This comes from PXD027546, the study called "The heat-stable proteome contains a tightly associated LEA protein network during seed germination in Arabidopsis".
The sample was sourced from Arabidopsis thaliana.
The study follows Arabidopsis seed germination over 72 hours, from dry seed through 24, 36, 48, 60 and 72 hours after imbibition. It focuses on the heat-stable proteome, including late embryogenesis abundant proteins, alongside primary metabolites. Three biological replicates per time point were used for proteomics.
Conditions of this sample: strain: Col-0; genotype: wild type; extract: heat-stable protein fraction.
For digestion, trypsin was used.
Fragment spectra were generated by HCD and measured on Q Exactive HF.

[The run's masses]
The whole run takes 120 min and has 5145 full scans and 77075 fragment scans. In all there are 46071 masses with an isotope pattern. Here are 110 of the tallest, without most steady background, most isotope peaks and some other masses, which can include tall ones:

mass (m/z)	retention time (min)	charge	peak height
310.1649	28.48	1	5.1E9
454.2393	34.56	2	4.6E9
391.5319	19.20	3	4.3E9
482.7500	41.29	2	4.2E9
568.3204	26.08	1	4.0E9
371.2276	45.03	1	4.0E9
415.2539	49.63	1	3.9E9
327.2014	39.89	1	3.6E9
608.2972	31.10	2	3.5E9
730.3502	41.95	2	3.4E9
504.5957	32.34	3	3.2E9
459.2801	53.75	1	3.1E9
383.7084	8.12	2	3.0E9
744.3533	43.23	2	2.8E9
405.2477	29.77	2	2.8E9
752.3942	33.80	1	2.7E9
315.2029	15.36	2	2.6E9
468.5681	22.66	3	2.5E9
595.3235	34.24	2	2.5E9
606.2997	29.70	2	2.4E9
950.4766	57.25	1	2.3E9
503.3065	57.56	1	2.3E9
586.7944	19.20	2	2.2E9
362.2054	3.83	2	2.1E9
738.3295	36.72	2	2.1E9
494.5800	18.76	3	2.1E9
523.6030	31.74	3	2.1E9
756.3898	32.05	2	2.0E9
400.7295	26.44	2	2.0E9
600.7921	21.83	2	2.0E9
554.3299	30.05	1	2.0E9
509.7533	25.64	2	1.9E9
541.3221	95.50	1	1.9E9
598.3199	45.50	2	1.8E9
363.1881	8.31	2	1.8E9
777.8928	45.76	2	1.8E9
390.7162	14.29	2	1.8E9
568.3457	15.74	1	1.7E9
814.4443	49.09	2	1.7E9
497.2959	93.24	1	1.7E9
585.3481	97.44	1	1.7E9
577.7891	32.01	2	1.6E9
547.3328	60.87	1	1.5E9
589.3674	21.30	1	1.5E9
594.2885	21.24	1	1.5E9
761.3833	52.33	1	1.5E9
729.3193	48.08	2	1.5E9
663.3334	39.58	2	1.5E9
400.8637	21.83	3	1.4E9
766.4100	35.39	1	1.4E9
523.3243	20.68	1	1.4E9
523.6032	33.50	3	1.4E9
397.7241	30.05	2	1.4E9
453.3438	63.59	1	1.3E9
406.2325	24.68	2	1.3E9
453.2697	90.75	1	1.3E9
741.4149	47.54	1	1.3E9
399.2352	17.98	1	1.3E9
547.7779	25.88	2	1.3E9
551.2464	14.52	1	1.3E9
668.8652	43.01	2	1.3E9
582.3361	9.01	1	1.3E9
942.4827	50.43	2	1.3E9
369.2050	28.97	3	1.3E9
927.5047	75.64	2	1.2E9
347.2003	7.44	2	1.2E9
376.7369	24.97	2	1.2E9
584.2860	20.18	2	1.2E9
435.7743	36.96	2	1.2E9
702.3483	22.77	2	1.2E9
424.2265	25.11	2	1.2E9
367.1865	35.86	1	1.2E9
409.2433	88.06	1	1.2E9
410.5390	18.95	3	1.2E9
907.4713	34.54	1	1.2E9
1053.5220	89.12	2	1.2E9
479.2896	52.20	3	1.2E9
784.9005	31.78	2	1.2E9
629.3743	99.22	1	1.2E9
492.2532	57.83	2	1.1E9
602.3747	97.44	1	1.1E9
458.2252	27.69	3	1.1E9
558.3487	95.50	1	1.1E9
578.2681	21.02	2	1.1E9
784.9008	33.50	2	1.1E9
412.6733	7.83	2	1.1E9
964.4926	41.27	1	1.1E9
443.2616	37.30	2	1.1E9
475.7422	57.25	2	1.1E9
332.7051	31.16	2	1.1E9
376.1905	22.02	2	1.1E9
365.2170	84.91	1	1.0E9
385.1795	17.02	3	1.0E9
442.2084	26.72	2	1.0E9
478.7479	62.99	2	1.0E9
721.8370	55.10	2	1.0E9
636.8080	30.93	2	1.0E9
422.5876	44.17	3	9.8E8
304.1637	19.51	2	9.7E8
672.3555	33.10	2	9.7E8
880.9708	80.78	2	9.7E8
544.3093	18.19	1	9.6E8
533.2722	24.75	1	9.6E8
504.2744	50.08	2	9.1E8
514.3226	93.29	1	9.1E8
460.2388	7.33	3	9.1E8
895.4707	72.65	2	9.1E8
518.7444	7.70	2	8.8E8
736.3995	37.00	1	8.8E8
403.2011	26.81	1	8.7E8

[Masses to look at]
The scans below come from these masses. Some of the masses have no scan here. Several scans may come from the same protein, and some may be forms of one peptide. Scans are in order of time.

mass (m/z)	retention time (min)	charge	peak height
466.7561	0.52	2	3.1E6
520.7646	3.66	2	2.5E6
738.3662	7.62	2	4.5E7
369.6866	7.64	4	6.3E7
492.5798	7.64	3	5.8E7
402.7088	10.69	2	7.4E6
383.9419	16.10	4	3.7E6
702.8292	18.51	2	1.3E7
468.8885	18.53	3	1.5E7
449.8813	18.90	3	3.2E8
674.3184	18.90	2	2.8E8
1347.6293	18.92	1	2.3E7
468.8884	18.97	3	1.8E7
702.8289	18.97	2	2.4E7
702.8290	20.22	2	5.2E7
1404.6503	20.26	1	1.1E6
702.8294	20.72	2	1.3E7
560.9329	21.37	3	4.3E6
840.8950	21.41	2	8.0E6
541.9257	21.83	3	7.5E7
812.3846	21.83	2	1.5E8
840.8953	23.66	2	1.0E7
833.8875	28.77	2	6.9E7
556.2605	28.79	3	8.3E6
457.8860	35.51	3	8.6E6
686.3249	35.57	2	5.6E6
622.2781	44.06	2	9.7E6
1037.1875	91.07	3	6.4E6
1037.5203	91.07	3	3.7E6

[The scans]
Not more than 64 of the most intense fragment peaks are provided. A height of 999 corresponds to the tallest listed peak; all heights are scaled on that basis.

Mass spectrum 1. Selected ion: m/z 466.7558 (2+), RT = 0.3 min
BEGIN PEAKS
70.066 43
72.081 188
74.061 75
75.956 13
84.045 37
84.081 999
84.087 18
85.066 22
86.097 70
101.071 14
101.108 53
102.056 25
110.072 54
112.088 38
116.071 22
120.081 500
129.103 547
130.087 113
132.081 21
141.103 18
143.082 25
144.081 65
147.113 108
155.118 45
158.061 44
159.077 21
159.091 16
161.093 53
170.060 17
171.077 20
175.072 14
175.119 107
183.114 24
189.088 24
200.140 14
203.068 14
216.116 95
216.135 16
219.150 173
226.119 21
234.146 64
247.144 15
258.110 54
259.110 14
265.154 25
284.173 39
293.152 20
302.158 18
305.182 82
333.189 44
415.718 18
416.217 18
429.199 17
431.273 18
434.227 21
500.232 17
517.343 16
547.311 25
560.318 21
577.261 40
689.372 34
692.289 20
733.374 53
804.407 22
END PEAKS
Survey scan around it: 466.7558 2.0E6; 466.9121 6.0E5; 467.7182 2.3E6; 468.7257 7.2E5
Suggested sequence: KAADLEASK
Reliability: secure
Source protein: hypothetical protein (At2g44310, A0A178VQV6)
Explained peaks: 147.113 y1 +K, 234.146 y2 +S, 305.182 y3 +A, 434.227 y4 +E, 547.311 y5 +L, 733.374 y7 +AD, 804.407 y8 +A, 200.140 b2 +KA, 129.103 y1-H2O, 130.087 y1-NH3, 216.135 y2-H2O, 416.217 y4-H2O, 265.154 y5-H2O^2+, 183.114 b2-NH3, 101.108 a1, 84.045 Imm-E-H2O, 84.081 Imm-K-NH3, 86.097 Imm-L/I, 102.056 Imm-E

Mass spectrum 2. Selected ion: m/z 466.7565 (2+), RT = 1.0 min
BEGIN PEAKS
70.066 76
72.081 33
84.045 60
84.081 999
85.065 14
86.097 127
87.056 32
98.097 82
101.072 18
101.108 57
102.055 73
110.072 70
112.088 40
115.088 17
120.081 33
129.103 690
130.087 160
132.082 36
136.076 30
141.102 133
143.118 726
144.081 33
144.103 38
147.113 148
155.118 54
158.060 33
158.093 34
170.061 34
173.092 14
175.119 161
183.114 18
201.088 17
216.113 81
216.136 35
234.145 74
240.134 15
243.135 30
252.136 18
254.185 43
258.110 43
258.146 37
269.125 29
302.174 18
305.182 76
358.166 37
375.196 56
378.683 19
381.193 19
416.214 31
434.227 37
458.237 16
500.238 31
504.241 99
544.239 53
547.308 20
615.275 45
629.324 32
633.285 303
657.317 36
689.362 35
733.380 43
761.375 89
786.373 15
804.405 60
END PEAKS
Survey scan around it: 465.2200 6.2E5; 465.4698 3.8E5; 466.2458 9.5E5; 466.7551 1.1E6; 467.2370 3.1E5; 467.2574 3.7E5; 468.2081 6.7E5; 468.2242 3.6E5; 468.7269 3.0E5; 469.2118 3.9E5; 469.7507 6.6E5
Same precursor as scan 1. The peaks in common include that scan's y1, y2, y3, y4, y5, y7 and y8.
Suggested sequence: KAADLEASK
Reliability: secure
Source protein: hypothetical protein (At2g44310, A0A178VQV6)
Explained peaks: 147.113 y1 +K, 234.145 y2 +S, 305.182 y3 +A, 434.227 y4 +E, 547.308 y5 +L, 733.380 y7 +AD, 804.405 y8 +A, 129.103 y1-H2O, 130.087 y1-NH3, 216.136 y2-H2O, 416.214 y4-H2O, 183.114 b2-NH3, 101.108 a1, 458.237 parent-NH3^2+, 84.045 Imm-E-H2O, 84.081 Imm-K-NH3, 86.097 Imm-L/I, 102.055 Imm-E

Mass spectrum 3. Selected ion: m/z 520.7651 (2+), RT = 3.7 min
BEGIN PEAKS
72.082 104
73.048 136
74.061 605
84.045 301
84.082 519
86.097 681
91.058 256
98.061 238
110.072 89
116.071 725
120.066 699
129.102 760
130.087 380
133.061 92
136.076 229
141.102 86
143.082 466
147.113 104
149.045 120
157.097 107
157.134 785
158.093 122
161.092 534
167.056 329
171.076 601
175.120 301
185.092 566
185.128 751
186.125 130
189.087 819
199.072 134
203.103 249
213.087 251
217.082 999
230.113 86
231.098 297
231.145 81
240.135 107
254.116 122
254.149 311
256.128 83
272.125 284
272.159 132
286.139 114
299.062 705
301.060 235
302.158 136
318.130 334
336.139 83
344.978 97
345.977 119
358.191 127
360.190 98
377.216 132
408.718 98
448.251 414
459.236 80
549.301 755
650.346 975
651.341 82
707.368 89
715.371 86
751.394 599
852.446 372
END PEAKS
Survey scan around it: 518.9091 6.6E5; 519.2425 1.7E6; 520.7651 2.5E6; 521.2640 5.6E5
Suggested sequence: STTTTTATTR
Reliability: secure
Source protein: Late embryogenesis abundant protein 29 (LEA29, Q9LW12)
Explained peaks: 175.120 y1 +R, 377.216 y3 +TT, 448.251 y4 +A, 549.301 y5 +T, 650.346 y6 +T, 751.394 y7 +T, 852.446 y8 +T, 189.087 b2 +ST, 158.093 y1-NH3, 360.190 y3-NH3, 171.076 b2-H2O, 272.125 b3-H2O, 161.092 a2, 74.061 Imm-T

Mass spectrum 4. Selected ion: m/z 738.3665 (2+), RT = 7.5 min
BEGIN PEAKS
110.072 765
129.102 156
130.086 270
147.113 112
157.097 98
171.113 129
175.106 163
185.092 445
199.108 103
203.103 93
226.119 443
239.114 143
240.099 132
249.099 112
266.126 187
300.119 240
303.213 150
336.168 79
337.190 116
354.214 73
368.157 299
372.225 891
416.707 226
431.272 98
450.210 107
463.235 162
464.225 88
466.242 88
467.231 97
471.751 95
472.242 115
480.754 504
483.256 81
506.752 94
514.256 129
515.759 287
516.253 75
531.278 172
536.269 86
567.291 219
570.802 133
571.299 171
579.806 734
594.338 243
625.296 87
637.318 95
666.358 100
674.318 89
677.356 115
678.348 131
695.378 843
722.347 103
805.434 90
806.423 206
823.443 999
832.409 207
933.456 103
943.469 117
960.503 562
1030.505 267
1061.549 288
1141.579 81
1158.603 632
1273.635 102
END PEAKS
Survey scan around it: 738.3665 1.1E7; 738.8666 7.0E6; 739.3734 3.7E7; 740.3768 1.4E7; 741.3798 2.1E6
Suggested sequence: TTDPTHQTYQRK
Reliability: secure
Source protein: Late embryogenesis abundant protein 29 (LEA29, Q9LW12)
Explained peaks: 147.113 y1 +K, 303.213 y2 +R, 431.272 y3 +Q, 594.338 y4 +Y, 695.378 y5 +T, 823.443 y6 +Q, 960.503 y7 +H, 480.754 y7^2+, 1061.549 y8 +T, 531.278 y8^2+, 1158.603 y9 +P, 579.806 y9^2+, 1273.635 y10 +D, 637.318 y10^2+, 203.103 b2 +TT, 129.102 y1-H2O, 130.086 y1-NH3, 805.434 y6-H2O, 806.423 y6-NH3, 943.469 y7-NH3, 471.751 y7-H2O^2+, 472.242 y7-NH3^2+, 1141.579 y9-NH3, 570.802 y9-H2O^2+, 185.092 b2-H2O, 300.119 b3-H2O, 175.106 a2, 171.113 int. PT-CO, 199.108 int. PT, 239.114 int. TH, 266.126 int. HQ, 336.168 int. PTH, 464.225 int. PTHQ, 110.072 Imm-H, 571.299 y9-H2O^2+ isotope

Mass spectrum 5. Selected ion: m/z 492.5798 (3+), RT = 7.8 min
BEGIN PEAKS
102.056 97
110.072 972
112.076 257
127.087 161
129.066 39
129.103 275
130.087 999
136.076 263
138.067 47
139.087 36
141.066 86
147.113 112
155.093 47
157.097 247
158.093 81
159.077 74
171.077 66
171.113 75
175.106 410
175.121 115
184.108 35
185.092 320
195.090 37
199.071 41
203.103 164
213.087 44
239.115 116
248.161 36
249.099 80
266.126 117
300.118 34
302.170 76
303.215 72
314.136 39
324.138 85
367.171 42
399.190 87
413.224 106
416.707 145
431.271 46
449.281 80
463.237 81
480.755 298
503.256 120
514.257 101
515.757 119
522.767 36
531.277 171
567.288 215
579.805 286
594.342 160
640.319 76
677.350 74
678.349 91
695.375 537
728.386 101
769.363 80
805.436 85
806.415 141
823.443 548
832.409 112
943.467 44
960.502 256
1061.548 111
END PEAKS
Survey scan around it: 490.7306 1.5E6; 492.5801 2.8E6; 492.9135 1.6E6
The same neutral mass as scan 4, at another charge and at about the same time. The peaks in common include that scan's y3, y4, y6, y7, y7^2+, y8, y8^2+ and y9^2+.
Suggested sequence: TTDPTHQTYQRK
Reliability: secure
Source protein: Late embryogenesis abundant protein 29 (LEA29, Q9LW12)
Explained peaks: 147.113 y1 +K, 303.215 y2 +R, 431.271 y3 +Q, 594.342 y4 +Y, 823.443 y6 +QT, 960.502 y7 +H, 480.755 y7^2+, 1061.548 y8 +T, 531.277 y8^2+, 579.805 y9^2+ +P, 203.103 b2 +TT, 129.103 y1-H2O, 130.087 y1-NH3, 805.436 y6-H2O, 806.415 y6-NH3, 943.467 y7-NH3, 522.767 y8-NH3^2+, 185.092 b2-H2O, 300.118 b3-H2O, 175.106 a2, 213.087 int. DP, 239.115 int. TH, 266.126 int. HQ, 314.136 int. TDP, 367.171 int. THQ, 110.072 Imm-H, 136.076 Imm-Y

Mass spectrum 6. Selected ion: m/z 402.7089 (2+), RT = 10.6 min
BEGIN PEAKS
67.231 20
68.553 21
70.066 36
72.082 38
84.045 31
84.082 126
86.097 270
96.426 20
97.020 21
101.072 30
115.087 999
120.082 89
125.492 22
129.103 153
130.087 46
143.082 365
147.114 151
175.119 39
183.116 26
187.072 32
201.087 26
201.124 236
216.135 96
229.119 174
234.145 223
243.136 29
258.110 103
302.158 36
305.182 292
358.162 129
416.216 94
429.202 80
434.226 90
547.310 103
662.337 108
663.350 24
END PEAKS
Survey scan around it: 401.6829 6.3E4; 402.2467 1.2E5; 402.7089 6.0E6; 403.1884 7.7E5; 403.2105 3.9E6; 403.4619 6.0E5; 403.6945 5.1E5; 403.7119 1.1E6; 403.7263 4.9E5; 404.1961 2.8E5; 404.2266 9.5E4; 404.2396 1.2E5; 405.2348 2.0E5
Relative to scan 1, this peptide measures about 128.09 Da lighter. Shared peaks include scan 1's y1, y2, y3, y4 and y5.
Suggested sequence: AADLEASK
Reliability: secure
Source protein: hypothetical protein (At2g44310, A0A178VQV6)
Explained peaks: 147.114 y1 +K, 234.145 y2 +S, 305.182 y3 +A, 434.226 y4 +E, 547.310 y5 +L, 662.337 y6 +D, 143.082 b2 +AA, 258.110 b3 +D, 129.103 y1-H2O, 130.087 y1-NH3, 216.135 y2-H2O, 416.216 y4-H2O, 115.087 a2, 187.072 int. AD, 201.087 int. EA, 201.124 int. DL-CO, 229.119 int. DL, 243.136 int. LE, 358.162 int. DLE, 429.202 int. ADLE, 84.045 Imm-E-H2O, 84.082 Imm-K-NH3, 86.097 Imm-L/I

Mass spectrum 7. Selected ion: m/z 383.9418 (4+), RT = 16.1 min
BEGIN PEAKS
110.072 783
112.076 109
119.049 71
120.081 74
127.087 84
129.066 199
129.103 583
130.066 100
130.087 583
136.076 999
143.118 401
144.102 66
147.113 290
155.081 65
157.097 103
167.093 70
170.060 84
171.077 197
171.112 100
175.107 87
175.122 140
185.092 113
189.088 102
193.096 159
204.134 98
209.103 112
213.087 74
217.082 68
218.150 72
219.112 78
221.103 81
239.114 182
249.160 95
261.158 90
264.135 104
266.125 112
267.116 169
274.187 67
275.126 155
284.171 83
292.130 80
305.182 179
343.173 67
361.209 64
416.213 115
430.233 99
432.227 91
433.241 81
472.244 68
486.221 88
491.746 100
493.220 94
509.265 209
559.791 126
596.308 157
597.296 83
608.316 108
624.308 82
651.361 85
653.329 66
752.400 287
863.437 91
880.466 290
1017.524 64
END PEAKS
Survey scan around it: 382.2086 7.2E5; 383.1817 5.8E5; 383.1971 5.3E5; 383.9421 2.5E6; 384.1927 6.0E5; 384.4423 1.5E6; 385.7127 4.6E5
Suggested sequence: none found

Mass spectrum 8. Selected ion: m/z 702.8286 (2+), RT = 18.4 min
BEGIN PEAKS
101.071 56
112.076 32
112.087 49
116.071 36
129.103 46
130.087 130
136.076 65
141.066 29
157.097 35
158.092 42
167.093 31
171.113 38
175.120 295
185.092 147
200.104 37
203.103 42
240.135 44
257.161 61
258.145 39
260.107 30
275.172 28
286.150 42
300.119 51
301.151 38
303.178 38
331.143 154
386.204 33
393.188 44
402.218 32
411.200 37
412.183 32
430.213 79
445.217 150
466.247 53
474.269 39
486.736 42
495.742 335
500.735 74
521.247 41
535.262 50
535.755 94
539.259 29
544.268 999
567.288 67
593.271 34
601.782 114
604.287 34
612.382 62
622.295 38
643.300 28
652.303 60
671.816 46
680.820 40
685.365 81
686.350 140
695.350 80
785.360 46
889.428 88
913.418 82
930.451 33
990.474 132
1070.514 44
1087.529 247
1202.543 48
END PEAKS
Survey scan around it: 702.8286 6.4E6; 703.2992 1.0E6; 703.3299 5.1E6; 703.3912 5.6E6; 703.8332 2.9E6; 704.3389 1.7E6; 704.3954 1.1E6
Against scan 5, the neutral mass is about 71.07 Da lighter. Shared peaks include scan 5's b2. Shifted by that mass, divided by the ion's charge: scan 5's y7 to 889.428 (y6 here), y7^2+ to 445.217 (y6^2+ here), y8 to 990.474 (y7 here), y8^2+ to 495.742 (y7^2+ here), y9^2+ to 544.268 (y8^2+ here).
Suggested sequence: TTDPTH[+57.0215]QTYQR
Reliability: probable
Source protein: Late embryogenesis abundant protein 29 (LEA29, Q9LW12)
Explained peaks: 175.120 y1 +R, 303.178 y2 +Q, 567.288 y4 +TY, 695.350 y5 +Q, 889.428 y6 +H[+57.0215], 445.217 y6^2+, 990.474 y7 +T, 495.742 y7^2+, 1087.529 y8 +P, 544.268 y8^2+, 601.782 y9^2+ +D, 652.303 y10^2+ +T, 203.103 b2 +TT, 158.092 y1-NH3, 286.150 y2-NH3, 486.736 y7-H2O^2+, 535.262 y8-H2O^2+, 535.755 y8-NH3^2+, 593.271 y9-NH3^2+, 643.300 y10-H2O^2+, 185.092 b2-H2O, 300.119 b3-H2O, 393.188 int. PTH[+57.0215], 521.247 int. PTH[+57.0215]Q, 622.295 int. PTH[+57.0215]QT, 785.360 int. PTH[+57.0215]QTY, 101.071 Imm-Q, 112.087 Imm-R-NH3, 136.076 Imm-Y

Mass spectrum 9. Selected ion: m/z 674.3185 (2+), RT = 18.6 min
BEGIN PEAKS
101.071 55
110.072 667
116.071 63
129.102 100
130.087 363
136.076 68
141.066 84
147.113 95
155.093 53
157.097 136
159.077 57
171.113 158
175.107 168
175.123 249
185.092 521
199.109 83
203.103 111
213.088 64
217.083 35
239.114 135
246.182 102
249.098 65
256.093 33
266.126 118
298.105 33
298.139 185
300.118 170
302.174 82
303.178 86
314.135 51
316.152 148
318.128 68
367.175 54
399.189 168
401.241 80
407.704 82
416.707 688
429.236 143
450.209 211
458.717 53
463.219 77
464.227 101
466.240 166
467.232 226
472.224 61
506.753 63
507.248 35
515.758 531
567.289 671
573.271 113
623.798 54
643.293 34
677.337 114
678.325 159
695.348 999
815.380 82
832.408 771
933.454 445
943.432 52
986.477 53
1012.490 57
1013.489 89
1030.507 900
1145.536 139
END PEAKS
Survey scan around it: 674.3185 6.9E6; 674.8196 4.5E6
Relative to scan 8, this peptide measures about 57.02 Da lighter. The peaks in common include scan 8's b2, y2, y4 and y5. Moved by the same mass, divided by the ion's charge: that scan's y6 to 832.408, y6^2+ to 416.707, y7 to 933.454, y7^2+ to 467.232, y8 to 1030.507.
Suggested sequence: TTDPTHQTYQR
Reliability: secure
Source protein: Late embryogenesis abundant protein 29 (LEA29, Q9LW12)
Explained peaks: 303.178 y2 +QR, 466.240 y3 +Y, 567.289 y4 +T, 695.348 y5 +Q, 832.408 y6 +H, 416.707 y6^2+, 933.454 y7 +T, 467.232 y7^2+, 1030.507 y8 +P, 515.758 y8^2+, 1145.536 y9 +D, 573.271 y9^2+, 623.798 y10^2+ +T, 203.103 b2 +TT, 318.128 b3 +D, 677.337 y5-H2O, 678.325 y5-NH3, 815.380 y6-NH3, 407.704 y6-H2O^2+, 458.717 y7-NH3^2+, 1012.490 y8-H2O, 1013.489 y8-NH3, 506.753 y8-H2O^2+, 507.248 y8-NH3^2+, 185.092 b2-H2O, 300.118 b3-H2O, 175.107 a2, 171.113 int. PT-CO, 199.109 int. PT, 213.088 int. DP, 217.083 int. TD, 239.114 int. TH, 266.126 int. HQ, 314.135 int. TDP, 367.175 int. THQ, 464.227 int. PTHQ, 101.071 Imm-Q, 110.072 Imm-H, 136.076 Imm-Y

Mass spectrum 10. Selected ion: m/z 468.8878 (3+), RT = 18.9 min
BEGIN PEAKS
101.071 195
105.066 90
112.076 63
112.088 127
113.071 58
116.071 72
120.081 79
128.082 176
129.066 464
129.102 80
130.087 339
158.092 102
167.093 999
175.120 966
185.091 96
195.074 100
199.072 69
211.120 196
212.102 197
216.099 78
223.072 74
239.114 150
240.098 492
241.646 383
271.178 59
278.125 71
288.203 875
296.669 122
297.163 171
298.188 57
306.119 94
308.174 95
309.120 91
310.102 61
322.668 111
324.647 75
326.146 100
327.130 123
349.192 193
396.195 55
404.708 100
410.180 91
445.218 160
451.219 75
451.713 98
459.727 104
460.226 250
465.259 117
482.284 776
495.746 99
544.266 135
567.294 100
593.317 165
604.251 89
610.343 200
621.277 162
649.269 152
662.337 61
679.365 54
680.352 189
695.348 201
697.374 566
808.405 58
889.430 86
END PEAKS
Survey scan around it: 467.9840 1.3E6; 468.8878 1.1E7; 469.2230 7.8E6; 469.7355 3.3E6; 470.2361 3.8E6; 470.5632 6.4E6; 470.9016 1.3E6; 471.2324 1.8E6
Same neutral mass as scan 8, at another charge and at about the same time. The peaks in common include that scan's y1, y4, y5, y6, y6^2+, y7^2+ and y8^2+.
Suggested sequence: TTDPTH[+57.0215]QTYQR
Reliability: probable
Source protein: Late embryogenesis abundant protein 29 (LEA29, Q9LW12)
Explained peaks: 175.120 y1 +R, 567.294 y4 +TYQ, 695.348 y5 +Q, 889.430 y6 +H[+57.0215], 445.218 y6^2+, 495.746 y7^2+ +T, 544.266 y8^2+ +P, 158.092 y1-NH3, 185.091 b2-H2O, 101.071 Imm-Q, 112.088 Imm-R-NH3

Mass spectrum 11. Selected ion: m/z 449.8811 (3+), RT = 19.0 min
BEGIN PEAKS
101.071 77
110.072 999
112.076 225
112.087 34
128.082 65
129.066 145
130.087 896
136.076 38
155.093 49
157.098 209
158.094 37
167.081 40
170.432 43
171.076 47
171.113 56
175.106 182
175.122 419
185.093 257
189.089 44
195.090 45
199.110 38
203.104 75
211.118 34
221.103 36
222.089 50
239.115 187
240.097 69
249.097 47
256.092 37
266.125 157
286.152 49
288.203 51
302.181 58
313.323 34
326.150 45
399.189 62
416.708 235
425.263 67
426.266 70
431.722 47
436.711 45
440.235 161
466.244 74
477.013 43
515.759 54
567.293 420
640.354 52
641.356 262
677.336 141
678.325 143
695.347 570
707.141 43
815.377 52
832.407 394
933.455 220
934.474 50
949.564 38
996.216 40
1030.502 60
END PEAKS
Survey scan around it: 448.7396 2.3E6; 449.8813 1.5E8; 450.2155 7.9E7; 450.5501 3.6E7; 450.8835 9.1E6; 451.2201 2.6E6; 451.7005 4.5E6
The same neutral mass as scan 9, at another charge and at about the same time. The peaks in common include scan 9's y3, y4, y5, y6, y6^2+, y7, y8 and y8^2+.
Suggested sequence: TTDPTHQTYQR
Reliability: secure
Source protein: Late embryogenesis abundant protein 29 (LEA29, Q9LW12)
Explained peaks: 175.122 y1 +R, 466.244 y3 +YQ, 567.293 y4 +T, 695.347 y5 +Q, 832.407 y6 +H, 416.708 y6^2+, 933.455 y7 +T, 1030.502 y8 +P, 515.759 y8^2+, 203.104 b2 +TT, 158.094 y1-NH3, 286.152 y2-NH3, 677.336 y5-H2O, 678.325 y5-NH3, 815.377 y6-NH3, 185.093 b2-H2O, 175.106 a2, 171.113 int. PT-CO, 199.110 int. PT, 211.118 int. TH-CO, 221.103 int. TH-H2O, 239.115 int. TH, 266.125 int. HQ, 101.071 Imm-Q, 110.072 Imm-H, 112.087 Imm-R-NH3, 136.076 Imm-Y

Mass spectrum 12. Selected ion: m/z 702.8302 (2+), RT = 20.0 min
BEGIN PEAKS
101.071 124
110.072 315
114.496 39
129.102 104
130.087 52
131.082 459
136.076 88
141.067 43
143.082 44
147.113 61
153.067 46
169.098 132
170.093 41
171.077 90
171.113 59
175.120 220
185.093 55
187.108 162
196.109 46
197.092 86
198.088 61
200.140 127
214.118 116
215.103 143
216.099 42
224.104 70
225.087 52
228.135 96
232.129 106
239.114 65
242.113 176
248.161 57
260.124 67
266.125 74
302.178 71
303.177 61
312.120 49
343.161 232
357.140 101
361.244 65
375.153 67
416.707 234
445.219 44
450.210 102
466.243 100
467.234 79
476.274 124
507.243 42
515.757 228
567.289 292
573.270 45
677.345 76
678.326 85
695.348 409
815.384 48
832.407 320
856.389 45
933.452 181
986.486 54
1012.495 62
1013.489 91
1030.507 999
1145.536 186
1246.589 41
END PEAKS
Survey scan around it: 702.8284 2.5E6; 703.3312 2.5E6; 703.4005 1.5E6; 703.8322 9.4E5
The same precursor as scan 8, but 2 min later. A modification may sit on another residue here, which would move the fragments between the two sites. Recurring here: that scan's y1, y2, y4 and y5.
Suggested sequence: [+57.0215]-TTDPTHQTYQR
Reliability: probable
Source protein: Late embryogenesis abundant protein 29 (LEA29, Q9LW12)
Explained peaks: 175.120 y1 +R, 303.177 y2 +Q, 466.243 y3 +Y, 567.289 y4 +T, 695.348 y5 +Q, 832.407 y6 +H, 416.707 y6^2+, 933.452 y7 +T, 467.234 y7^2+, 1030.507 y8 +P, 515.757 y8^2+, 1145.536 y9 +D, 573.270 y9^2+, 1246.589 y10 +T, 260.124 b2 +[+57.0215]-TT, 375.153 b3 +D, 678.326 y5-NH3, 815.384 y6-NH3, 1012.495 y8-H2O, 1013.489 y8-NH3, 507.243 y8-NH3^2+, 242.113 b2-H2O, 357.140 b3-H2O, 131.082 a1, 232.129 a2, 239.114 int. TH, 266.125 int. HQ, 101.071 Imm-Q, 110.072 Imm-H, 136.076 Imm-Y

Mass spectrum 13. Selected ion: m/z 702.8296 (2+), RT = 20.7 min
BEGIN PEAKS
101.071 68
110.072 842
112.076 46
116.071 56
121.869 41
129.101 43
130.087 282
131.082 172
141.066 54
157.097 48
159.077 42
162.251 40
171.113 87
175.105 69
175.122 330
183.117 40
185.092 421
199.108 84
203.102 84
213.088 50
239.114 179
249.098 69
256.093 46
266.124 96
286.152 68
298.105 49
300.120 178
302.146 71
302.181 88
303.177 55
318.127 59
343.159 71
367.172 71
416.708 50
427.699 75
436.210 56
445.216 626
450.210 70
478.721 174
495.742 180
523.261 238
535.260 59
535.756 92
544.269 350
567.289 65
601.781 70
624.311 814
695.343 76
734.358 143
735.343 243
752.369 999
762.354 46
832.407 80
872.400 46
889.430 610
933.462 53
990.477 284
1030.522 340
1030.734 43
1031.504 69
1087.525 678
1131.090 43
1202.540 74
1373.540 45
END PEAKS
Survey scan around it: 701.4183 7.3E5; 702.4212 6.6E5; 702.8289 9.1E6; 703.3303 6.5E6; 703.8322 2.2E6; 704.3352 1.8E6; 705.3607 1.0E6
Suggested sequence: unassigned

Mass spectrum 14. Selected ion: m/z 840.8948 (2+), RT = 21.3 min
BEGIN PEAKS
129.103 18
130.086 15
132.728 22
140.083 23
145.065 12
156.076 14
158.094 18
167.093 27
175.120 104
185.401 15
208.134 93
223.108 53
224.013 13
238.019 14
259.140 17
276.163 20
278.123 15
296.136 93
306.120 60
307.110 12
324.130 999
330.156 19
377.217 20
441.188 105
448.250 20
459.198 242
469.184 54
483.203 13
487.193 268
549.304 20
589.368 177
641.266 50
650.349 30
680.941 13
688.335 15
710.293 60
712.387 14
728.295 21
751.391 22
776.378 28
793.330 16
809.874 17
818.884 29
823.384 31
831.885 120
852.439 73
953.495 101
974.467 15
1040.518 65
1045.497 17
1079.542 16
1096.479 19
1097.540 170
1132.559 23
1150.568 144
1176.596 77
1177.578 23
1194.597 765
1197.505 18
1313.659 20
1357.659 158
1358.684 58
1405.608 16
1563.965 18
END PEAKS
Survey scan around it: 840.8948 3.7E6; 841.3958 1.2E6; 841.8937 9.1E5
Suggested sequence: EH[+57.0215]YPGSTTTTTATTR
Reliability: outside chance
Other candidates: [+57.0215]-EHYPGSTTTTTATTR (outside chance)
Source protein: Late embryogenesis abundant protein 29 (LEA29, Q9LW12), if the peptide is right
Explained peaks, assuming the first: 175.120 y1 +R, 276.163 y2 +T, 377.217 y3 +T, 448.250 y4 +A, 549.304 y5 +T, 650.349 y6 +T, 751.391 y7 +T, 852.439 y8 +T, 953.495 y9 +T, 1040.518 y10 +S, 1097.540 y11 +G, 1194.597 y12 +P, 1357.659 y13 +Y, 776.378 y14^2+ +H[+57.0215], 324.130 b2 +EH[+57.0215], 487.193 b3 +Y, 641.266 b5 +PG, 728.295 b6 +S, 1405.608 b13, 158.094 y1-NH3, 259.140 y2-NH3, 1079.542 y11-H2O, 1176.596 y12-H2O, 1177.578 y12-NH3, 306.120 b2-H2O, 469.184 b3-H2O, 710.293 b6-H2O, 296.136 a2, 459.198 a3, 831.885 parent-H2O^2+

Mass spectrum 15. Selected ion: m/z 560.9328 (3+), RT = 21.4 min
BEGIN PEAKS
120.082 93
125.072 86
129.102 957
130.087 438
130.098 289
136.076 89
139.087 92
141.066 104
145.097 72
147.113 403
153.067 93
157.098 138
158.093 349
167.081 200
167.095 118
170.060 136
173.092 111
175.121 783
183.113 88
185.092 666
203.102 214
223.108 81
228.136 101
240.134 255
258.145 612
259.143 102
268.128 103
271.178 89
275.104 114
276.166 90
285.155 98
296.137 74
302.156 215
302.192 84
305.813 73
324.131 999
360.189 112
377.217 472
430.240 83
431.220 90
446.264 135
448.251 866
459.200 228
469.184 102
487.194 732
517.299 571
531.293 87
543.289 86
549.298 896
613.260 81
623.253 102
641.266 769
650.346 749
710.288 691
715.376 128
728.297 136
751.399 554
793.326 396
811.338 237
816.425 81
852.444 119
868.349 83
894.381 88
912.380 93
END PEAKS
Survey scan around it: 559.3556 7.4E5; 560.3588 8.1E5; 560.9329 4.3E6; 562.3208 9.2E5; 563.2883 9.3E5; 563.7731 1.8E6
Relative to scan 3, the neutral mass is about 640.26 Da heavier. The peaks in common include scan 3's y1, y3, y4, y5, y6, y7 and y8.
Suggested sequence: [+57.0215]-EHYPGSTTTTTATTR
Reliability: uncertain
Other candidates: EH[+57.0215]YPGSTTTTTATTR (outside chance); E[+57.0215]HYPGSTTTTTATTR (outside chance)
Source protein: Late embryogenesis abundant protein 29 (LEA29, Q9LW12), if the peptide is right
Explained peaks, assuming the first: 175.121 y1 +R, 276.166 y2 +T, 377.217 y3 +T, 448.251 y4 +A, 549.298 y5 +T, 650.346 y6 +T, 751.399 y7 +T, 852.444 y8 +T, 324.131 b2 +[+57.0215]-EH, 487.194 b3 +Y, 641.266 b5 +PG, 728.297 b6 +S, 158.093 y1-NH3, 259.143 y2-NH3, 360.189 y3-NH3, 430.240 y4-H2O, 431.220 y4-NH3, 531.293 y5-H2O, 469.184 b3-H2O, 623.253 b5-H2O, 710.288 b6-H2O, 811.338 b7-H2O, 912.380 b8-H2O, 296.137 a2, 459.200 a3, 145.097 int. TA-CO, 173.092 int. TA, 185.092 int. TT-H2O, 203.102 int. TT, 136.076 Imm-Y

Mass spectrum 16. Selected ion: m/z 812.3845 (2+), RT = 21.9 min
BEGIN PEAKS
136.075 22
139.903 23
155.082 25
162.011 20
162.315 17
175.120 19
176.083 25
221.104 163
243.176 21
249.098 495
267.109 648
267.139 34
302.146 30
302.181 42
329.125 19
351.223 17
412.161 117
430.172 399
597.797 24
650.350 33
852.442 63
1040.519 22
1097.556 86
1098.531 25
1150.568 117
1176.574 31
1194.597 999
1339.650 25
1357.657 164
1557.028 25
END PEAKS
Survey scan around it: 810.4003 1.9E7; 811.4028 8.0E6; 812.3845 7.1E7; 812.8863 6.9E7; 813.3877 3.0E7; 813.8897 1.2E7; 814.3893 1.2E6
Against scan 3, this peptide measures about 583.24 Da heavier. Recurring here: that scan's y1, y6 and y8.
Suggested sequence: EHYPGSTTTTTATTR
Reliability: secure
Source protein: Late embryogenesis abundant protein 29 (LEA29, Q9LW12)
Explained peaks: 175.120 y1 +R, 650.350 y6, 852.442 y8 +TT, 1040.519 y10 +ST, 1097.556 y11 +G, 1194.597 y12 +P, 597.797 y12^2+, 1357.657 y13 +Y, 267.109 b2 +EH, 430.172 b3 +Y, 1176.574 y12-H2O, 1339.650 y13-H2O, 249.098 b2-H2O, 412.161 b3-H2O, 155.082 int. PG, 136.075 Imm-Y

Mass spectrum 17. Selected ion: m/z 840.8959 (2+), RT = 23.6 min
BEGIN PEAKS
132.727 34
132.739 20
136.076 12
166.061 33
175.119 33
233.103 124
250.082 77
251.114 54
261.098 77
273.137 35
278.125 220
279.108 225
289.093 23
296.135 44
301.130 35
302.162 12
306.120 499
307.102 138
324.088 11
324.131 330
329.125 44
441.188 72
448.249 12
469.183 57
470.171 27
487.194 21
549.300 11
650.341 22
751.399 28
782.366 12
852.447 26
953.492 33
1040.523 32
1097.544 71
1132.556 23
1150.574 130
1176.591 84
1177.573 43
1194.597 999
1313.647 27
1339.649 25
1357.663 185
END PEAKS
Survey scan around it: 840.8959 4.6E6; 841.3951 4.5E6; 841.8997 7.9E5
Suggested sequence: EH[+57.0215]YPGSTTTTTATTR
Reliability: outside chance
Other candidates: [+57.0215]-EHYPGSTTTTTATTR (outside chance); E[+57.0215]HYPGSTTTTTATTR (outside chance)
Source protein: Late embryogenesis abundant protein 29 (LEA29, Q9LW12), if the peptide is right
Explained peaks, assuming the first: 175.119 y1 +R, 448.249 y4 +ATT, 549.300 y5 +T, 650.341 y6 +T, 751.399 y7 +T, 852.447 y8 +T, 953.492 y9 +T, 1040.523 y10 +S, 1097.544 y11 +G, 1194.597 y12 +P, 1357.663 y13 +Y, 324.131 b2 +EH[+57.0215], 487.194 b3 +Y, 1176.591 y12-H2O, 1177.573 y12-NH3, 1339.649 y13-H2O, 306.120 b2-H2O, 469.183 b3-H2O, 296.135 a2, 136.076 Imm-Y

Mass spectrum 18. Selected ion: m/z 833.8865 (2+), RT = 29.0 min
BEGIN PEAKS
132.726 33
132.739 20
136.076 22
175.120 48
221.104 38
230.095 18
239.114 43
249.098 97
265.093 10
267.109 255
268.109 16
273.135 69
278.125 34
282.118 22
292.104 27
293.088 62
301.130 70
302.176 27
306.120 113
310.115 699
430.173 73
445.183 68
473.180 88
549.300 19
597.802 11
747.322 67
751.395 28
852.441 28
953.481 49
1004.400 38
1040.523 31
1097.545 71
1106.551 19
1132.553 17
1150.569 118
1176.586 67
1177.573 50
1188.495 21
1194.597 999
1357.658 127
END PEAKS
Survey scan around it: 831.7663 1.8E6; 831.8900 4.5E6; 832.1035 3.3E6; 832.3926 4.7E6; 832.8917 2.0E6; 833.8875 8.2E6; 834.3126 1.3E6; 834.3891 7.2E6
Relative to scan 16, this peptide measures about 43.00 Da heavier. Shared peaks include scan 16's y1, y8, y10, y11, y12, y12^2+ and y13. Shifted by that mass: scan 16's b2 to 310.115, b3 to 473.180.
Suggested sequence: [+43.0058]-EHYPGSTTTTTATTR
Reliability: probable
Source protein: Late embryogenesis abundant protein 29 (LEA29, Q9LW12)
Explained peaks: 175.120 y1 +R, 549.300 y5, 751.395 y7 +TT, 852.441 y8 +T, 1040.523 y10 +ST, 1097.545 y11 +G, 1194.597 y12 +P, 597.802 y12^2+, 1357.658 y13 +Y, 310.115 b2 +[+43.0058]-EH, 473.180 b3 +Y, 1176.586 y12-H2O, 1177.573 y12-NH3, 292.104 b2-H2O, 282.118 a2, 445.183 a3, 273.135 int. HY-CO, 301.130 int. HY, 136.076 Imm-Y

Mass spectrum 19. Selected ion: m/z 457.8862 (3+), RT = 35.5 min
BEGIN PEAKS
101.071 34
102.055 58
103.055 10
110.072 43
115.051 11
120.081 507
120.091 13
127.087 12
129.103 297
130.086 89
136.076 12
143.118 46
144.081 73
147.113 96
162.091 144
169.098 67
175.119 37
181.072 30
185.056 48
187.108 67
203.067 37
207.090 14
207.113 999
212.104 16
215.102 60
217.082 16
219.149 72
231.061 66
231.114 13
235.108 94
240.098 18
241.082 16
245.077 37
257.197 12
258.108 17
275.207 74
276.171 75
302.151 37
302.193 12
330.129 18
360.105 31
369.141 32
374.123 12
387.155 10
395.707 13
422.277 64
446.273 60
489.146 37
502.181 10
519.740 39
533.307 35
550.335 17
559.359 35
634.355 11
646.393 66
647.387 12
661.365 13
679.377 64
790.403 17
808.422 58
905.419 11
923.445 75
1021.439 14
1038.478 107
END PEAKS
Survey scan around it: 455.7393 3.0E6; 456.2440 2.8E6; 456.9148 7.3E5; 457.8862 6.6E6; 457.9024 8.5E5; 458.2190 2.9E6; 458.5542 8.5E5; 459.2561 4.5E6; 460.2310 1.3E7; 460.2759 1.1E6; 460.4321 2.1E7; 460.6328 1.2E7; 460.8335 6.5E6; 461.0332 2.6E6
Suggested sequence: SFVDDEEQFKK
Reliability: secure
Source protein: hypothetical protein (At2g44310, A0A178VQV6)
Explained peaks: 147.113 y1 +K, 275.207 y2 +K, 422.277 y3 +F, 550.335 y4 +Q, 679.377 y5 +E, 808.422 y6 +E, 923.445 y7 +D, 1038.478 y8 +D, 519.740 y8^2+, 235.108 b2 +SF, 129.103 y1-H2O, 130.086 y1-NH3, 257.197 y2-H2O, 533.307 y4-NH3, 661.365 y5-H2O, 790.403 y6-H2O, 395.707 y6-H2O^2+, 1021.439 y8-NH3, 207.113 a2, 187.108 int. VD-CO, 203.067 int. DD-CO, 215.102 int. VD, 217.082 int. DE-CO, 231.061 int. DD, 240.098 int. EQ-H2O, 245.077 int. DE, 258.108 int. EQ, 276.171 int. FK, 330.129 int. VDD, 360.105 int. DDE, 374.123 int. DEE, 489.146 int. DDEE, 502.181 int. DEEQ, 101.071 Imm-Q, 102.055 Imm-E, 120.081 Imm-F

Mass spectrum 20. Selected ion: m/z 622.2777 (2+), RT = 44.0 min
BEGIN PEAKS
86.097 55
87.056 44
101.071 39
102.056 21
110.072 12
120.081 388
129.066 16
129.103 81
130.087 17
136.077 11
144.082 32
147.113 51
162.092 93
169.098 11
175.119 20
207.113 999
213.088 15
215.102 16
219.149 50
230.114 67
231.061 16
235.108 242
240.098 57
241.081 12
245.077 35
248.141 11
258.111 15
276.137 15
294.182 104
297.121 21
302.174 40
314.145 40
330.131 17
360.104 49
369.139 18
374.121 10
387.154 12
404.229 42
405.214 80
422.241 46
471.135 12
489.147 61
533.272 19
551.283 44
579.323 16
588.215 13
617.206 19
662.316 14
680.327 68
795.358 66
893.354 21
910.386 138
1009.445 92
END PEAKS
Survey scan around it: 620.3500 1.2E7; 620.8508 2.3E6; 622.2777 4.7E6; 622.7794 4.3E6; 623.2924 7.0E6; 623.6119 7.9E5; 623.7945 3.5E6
Compared with scan 19, this peptide measures about 128.10 Da lighter. Shared peaks include scan 19's b2 and y1. Moved by the same mass: scan 19's y3 to 294.182 (y2 here), y4 to 422.241 (y3 here), y5 to 551.283 (y4 here), y6 to 680.327 (y5 here), y7 to 795.358 (y6 here).
Suggested sequence: SFVDDEEQFK
Reliability: secure
Source protein: hypothetical protein (At2g44310, A0A178VQV6)
Explained peaks: 147.113 y1 +K, 294.182 y2 +F, 422.241 y3 +Q, 551.283 y4 +E, 680.327 y5 +E, 795.358 y6 +D, 910.386 y7 +D, 1009.445 y8 +V, 235.108 b2 +SF, 129.103 y1-H2O, 130.087 y1-NH3, 404.229 y3-H2O, 405.214 y3-NH3, 533.272 y4-H2O, 662.316 y5-H2O, 893.354 y7-NH3, 207.113 a2, 215.102 int. VD, 230.114 int. EQ-CO, 231.061 int. DD, 240.098 int. EQ-H2O, 245.077 int. DE, 248.141 int. QF-CO, 258.111 int. EQ, 276.137 int. QF, 330.131 int. VDD, 360.104 int. DDE, 369.139 int. EEQ-H2O, 374.121 int. DEE, 387.154 int. EEQ, 489.147 int. DDEE, 101.071 Imm-Q, 102.056 Imm-E, 120.081 Imm-F

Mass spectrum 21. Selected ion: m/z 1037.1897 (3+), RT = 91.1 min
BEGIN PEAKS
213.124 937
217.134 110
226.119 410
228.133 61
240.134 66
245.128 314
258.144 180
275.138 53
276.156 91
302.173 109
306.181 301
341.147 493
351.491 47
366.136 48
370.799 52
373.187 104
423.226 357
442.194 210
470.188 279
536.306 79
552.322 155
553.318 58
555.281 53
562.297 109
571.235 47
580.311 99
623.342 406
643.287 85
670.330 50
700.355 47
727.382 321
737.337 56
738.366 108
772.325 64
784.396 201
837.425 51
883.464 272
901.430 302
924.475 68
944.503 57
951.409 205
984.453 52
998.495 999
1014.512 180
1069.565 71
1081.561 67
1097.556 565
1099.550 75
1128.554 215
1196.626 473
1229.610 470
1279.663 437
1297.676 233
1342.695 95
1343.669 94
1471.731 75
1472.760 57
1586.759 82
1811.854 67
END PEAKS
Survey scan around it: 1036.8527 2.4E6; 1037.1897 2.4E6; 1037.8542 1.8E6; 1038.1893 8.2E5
Suggested sequence: LLESHFGVDVVTPQDELTNLYDSIFEK with an M+1 precursor
Reliability: secure
Source protein: hypothetical protein (At2g44310, A0A178VQV6)
Explained peaks: 276.156 y2 +EK, 423.226 y3 +F, 536.306 y4 +I, 623.342 y5 +S, 738.366 y6 +D, 901.430 y7 +Y, 1014.512 y8 +L, 1128.554 y9 +N, 1229.610 y10 +T, 1342.695 y11 +L, 1471.731 y12 +E, 1586.759 y13 +D, 1811.854 y15 +PQ, 580.311 b5, 727.382 b6 +F, 784.396 b7 +G, 883.464 b8 +V, 998.495 b9 +D, 1097.556 b10 +V, 1196.626 b11 +V, 1297.676 b12 +T, 1343.669 b24^2+, 258.144 y2-H2O, 562.297 b5-H2O, 1279.663 b12-H2O, 1069.565 a10, 226.119 int. PQ, 228.133 int. NL, 341.147 int. PQD, 442.194 int. TPQD, 470.188 int. PQDE

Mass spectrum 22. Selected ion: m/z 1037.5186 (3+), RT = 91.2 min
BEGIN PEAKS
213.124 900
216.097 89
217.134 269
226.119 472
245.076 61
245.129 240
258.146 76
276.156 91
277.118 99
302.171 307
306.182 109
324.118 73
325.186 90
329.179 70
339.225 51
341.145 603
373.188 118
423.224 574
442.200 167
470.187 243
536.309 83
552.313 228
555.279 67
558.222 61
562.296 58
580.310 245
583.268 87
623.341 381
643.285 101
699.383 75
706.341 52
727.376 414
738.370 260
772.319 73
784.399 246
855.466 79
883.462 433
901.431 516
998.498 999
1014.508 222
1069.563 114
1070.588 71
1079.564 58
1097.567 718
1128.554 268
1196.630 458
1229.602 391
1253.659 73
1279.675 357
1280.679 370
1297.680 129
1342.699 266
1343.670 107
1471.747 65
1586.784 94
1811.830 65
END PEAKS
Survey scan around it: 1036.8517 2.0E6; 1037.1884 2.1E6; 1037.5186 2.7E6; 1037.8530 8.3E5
Suggested sequence: LLESHFGVDVVTPQDELTNLYDSIFEK with an M+2 precursor
Reliability: probable
Other candidates: LLESHFGVDVVTPQ[+0.9840]DELTNLYDSIFEK with an M+1 precursor (outside chance)
Source protein: hypothetical protein (At2g44310, A0A178VQV6)
Explained peaks, assuming the first: 276.156 y2 +EK, 423.224 y3 +F, 536.309 y4 +I, 623.341 y5 +S, 738.370 y6 +D, 901.431 y7 +Y, 1014.508 y8 +L, 1128.554 y9 +N, 1229.602 y10 +T, 1342.699 y11 +L, 1471.747 y12 +E, 1586.784 y13 +D, 580.310 b5, 727.376 b6 +F, 784.399 b7 +G, 883.462 b8 +V, 998.498 b9 +D, 1097.567 b10 +V, 1196.630 b11 +V, 1297.680 b12 +T, 1343.670 b24^2+, 258.146 y2-H2O, 562.296 b5-H2O, 1079.564 b10-H2O, 1279.675 b12-H2O, 552.313 a5, 699.383 a6, 1069.563 a10, 216.097 int. TN, 226.119 int. PQ, 245.076 int. DE, 277.118 int. FE, 341.145 int. PQD, 470.187 int. PQDE, 1280.679 b12-H2O isotope

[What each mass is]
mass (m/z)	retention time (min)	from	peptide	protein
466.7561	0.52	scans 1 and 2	KAADLEASK	hypothetical protein (A0A178VQV6)
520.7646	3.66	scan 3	STTTTTATTR	LEA29
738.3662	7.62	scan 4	TTDPTHQTYQRK	LEA29
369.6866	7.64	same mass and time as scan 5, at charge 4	TTDPTHQTYQRK	LEA29
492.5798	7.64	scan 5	TTDPTHQTYQRK	LEA29
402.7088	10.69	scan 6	AADLEASK	hypothetical protein (A0A178VQV6)
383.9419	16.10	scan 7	no label	-
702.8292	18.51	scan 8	TTDPTH[+57.0215]QTYQR	LEA29
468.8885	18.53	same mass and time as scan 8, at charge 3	TTDPTH[+57.0215]QTYQR	LEA29
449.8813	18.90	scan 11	TTDPTHQTYQR	LEA29
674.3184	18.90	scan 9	TTDPTHQTYQR	LEA29
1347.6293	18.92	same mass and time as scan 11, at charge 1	TTDPTHQTYQR	LEA29
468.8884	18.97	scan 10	TTDPTH[+57.0215]QTYQR	LEA29
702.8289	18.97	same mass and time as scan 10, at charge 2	TTDPTH[+57.0215]QTYQR	LEA29
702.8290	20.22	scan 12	[+57.0215]-TTDPTHQTYQR	LEA29
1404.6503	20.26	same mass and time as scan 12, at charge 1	[+57.0215]-TTDPTHQTYQR	LEA29
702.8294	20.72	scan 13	no label	-
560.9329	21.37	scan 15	[+57.0215]-EHYPGSTTTTTATTR (uncertain)	LEA29, if the peptide is right
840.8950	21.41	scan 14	EH[+57.0215]YPGSTTTTTATTR (only a guess)	LEA29, if the peptide is right
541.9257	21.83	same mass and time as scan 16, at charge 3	EHYPGSTTTTTATTR	LEA29
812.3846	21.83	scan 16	EHYPGSTTTTTATTR	LEA29
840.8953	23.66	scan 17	EH[+57.0215]YPGSTTTTTATTR (only a guess)	LEA29, if the peptide is right
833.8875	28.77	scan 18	[+43.0058]-EHYPGSTTTTTATTR	LEA29
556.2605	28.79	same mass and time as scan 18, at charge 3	[+43.0058]-EHYPGSTTTTTATTR	LEA29
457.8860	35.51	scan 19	SFVDDEEQFKK	hypothetical protein (A0A178VQV6)
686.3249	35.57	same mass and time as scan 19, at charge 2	SFVDDEEQFKK	hypothetical protein (A0A178VQV6)
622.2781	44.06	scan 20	SFVDDEEQFK	hypothetical protein (A0A178VQV6)
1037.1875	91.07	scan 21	LLESHFGVDVVTPQDELTNLYDSIFEK with an M+1 precursor	hypothetical protein (A0A178VQV6)
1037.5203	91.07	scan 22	LLESHFGVDVVTPQDELTNLYDSIFEK with an M+2 precursor	hypothetical protein (A0A178VQV6)

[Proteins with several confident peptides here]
- Scans 1, 2, 6, 19, 20, 21 and 22: 5 peptides of hypothetical protein (At2g44310, A0A178VQV6). These scans cover residues 13-23, 54-80 and 128-136 of its 142 residues.
- Scans 3, 4, 5, 8, 9, 10, 11, 12, 16 and 18: 4 peptides of Late embryogenesis abundant protein 29 (LEA29, Q9LW12). These scans cover residues 199-225 of its 225 residues. Scans 14, 15 and 17 may belong here too.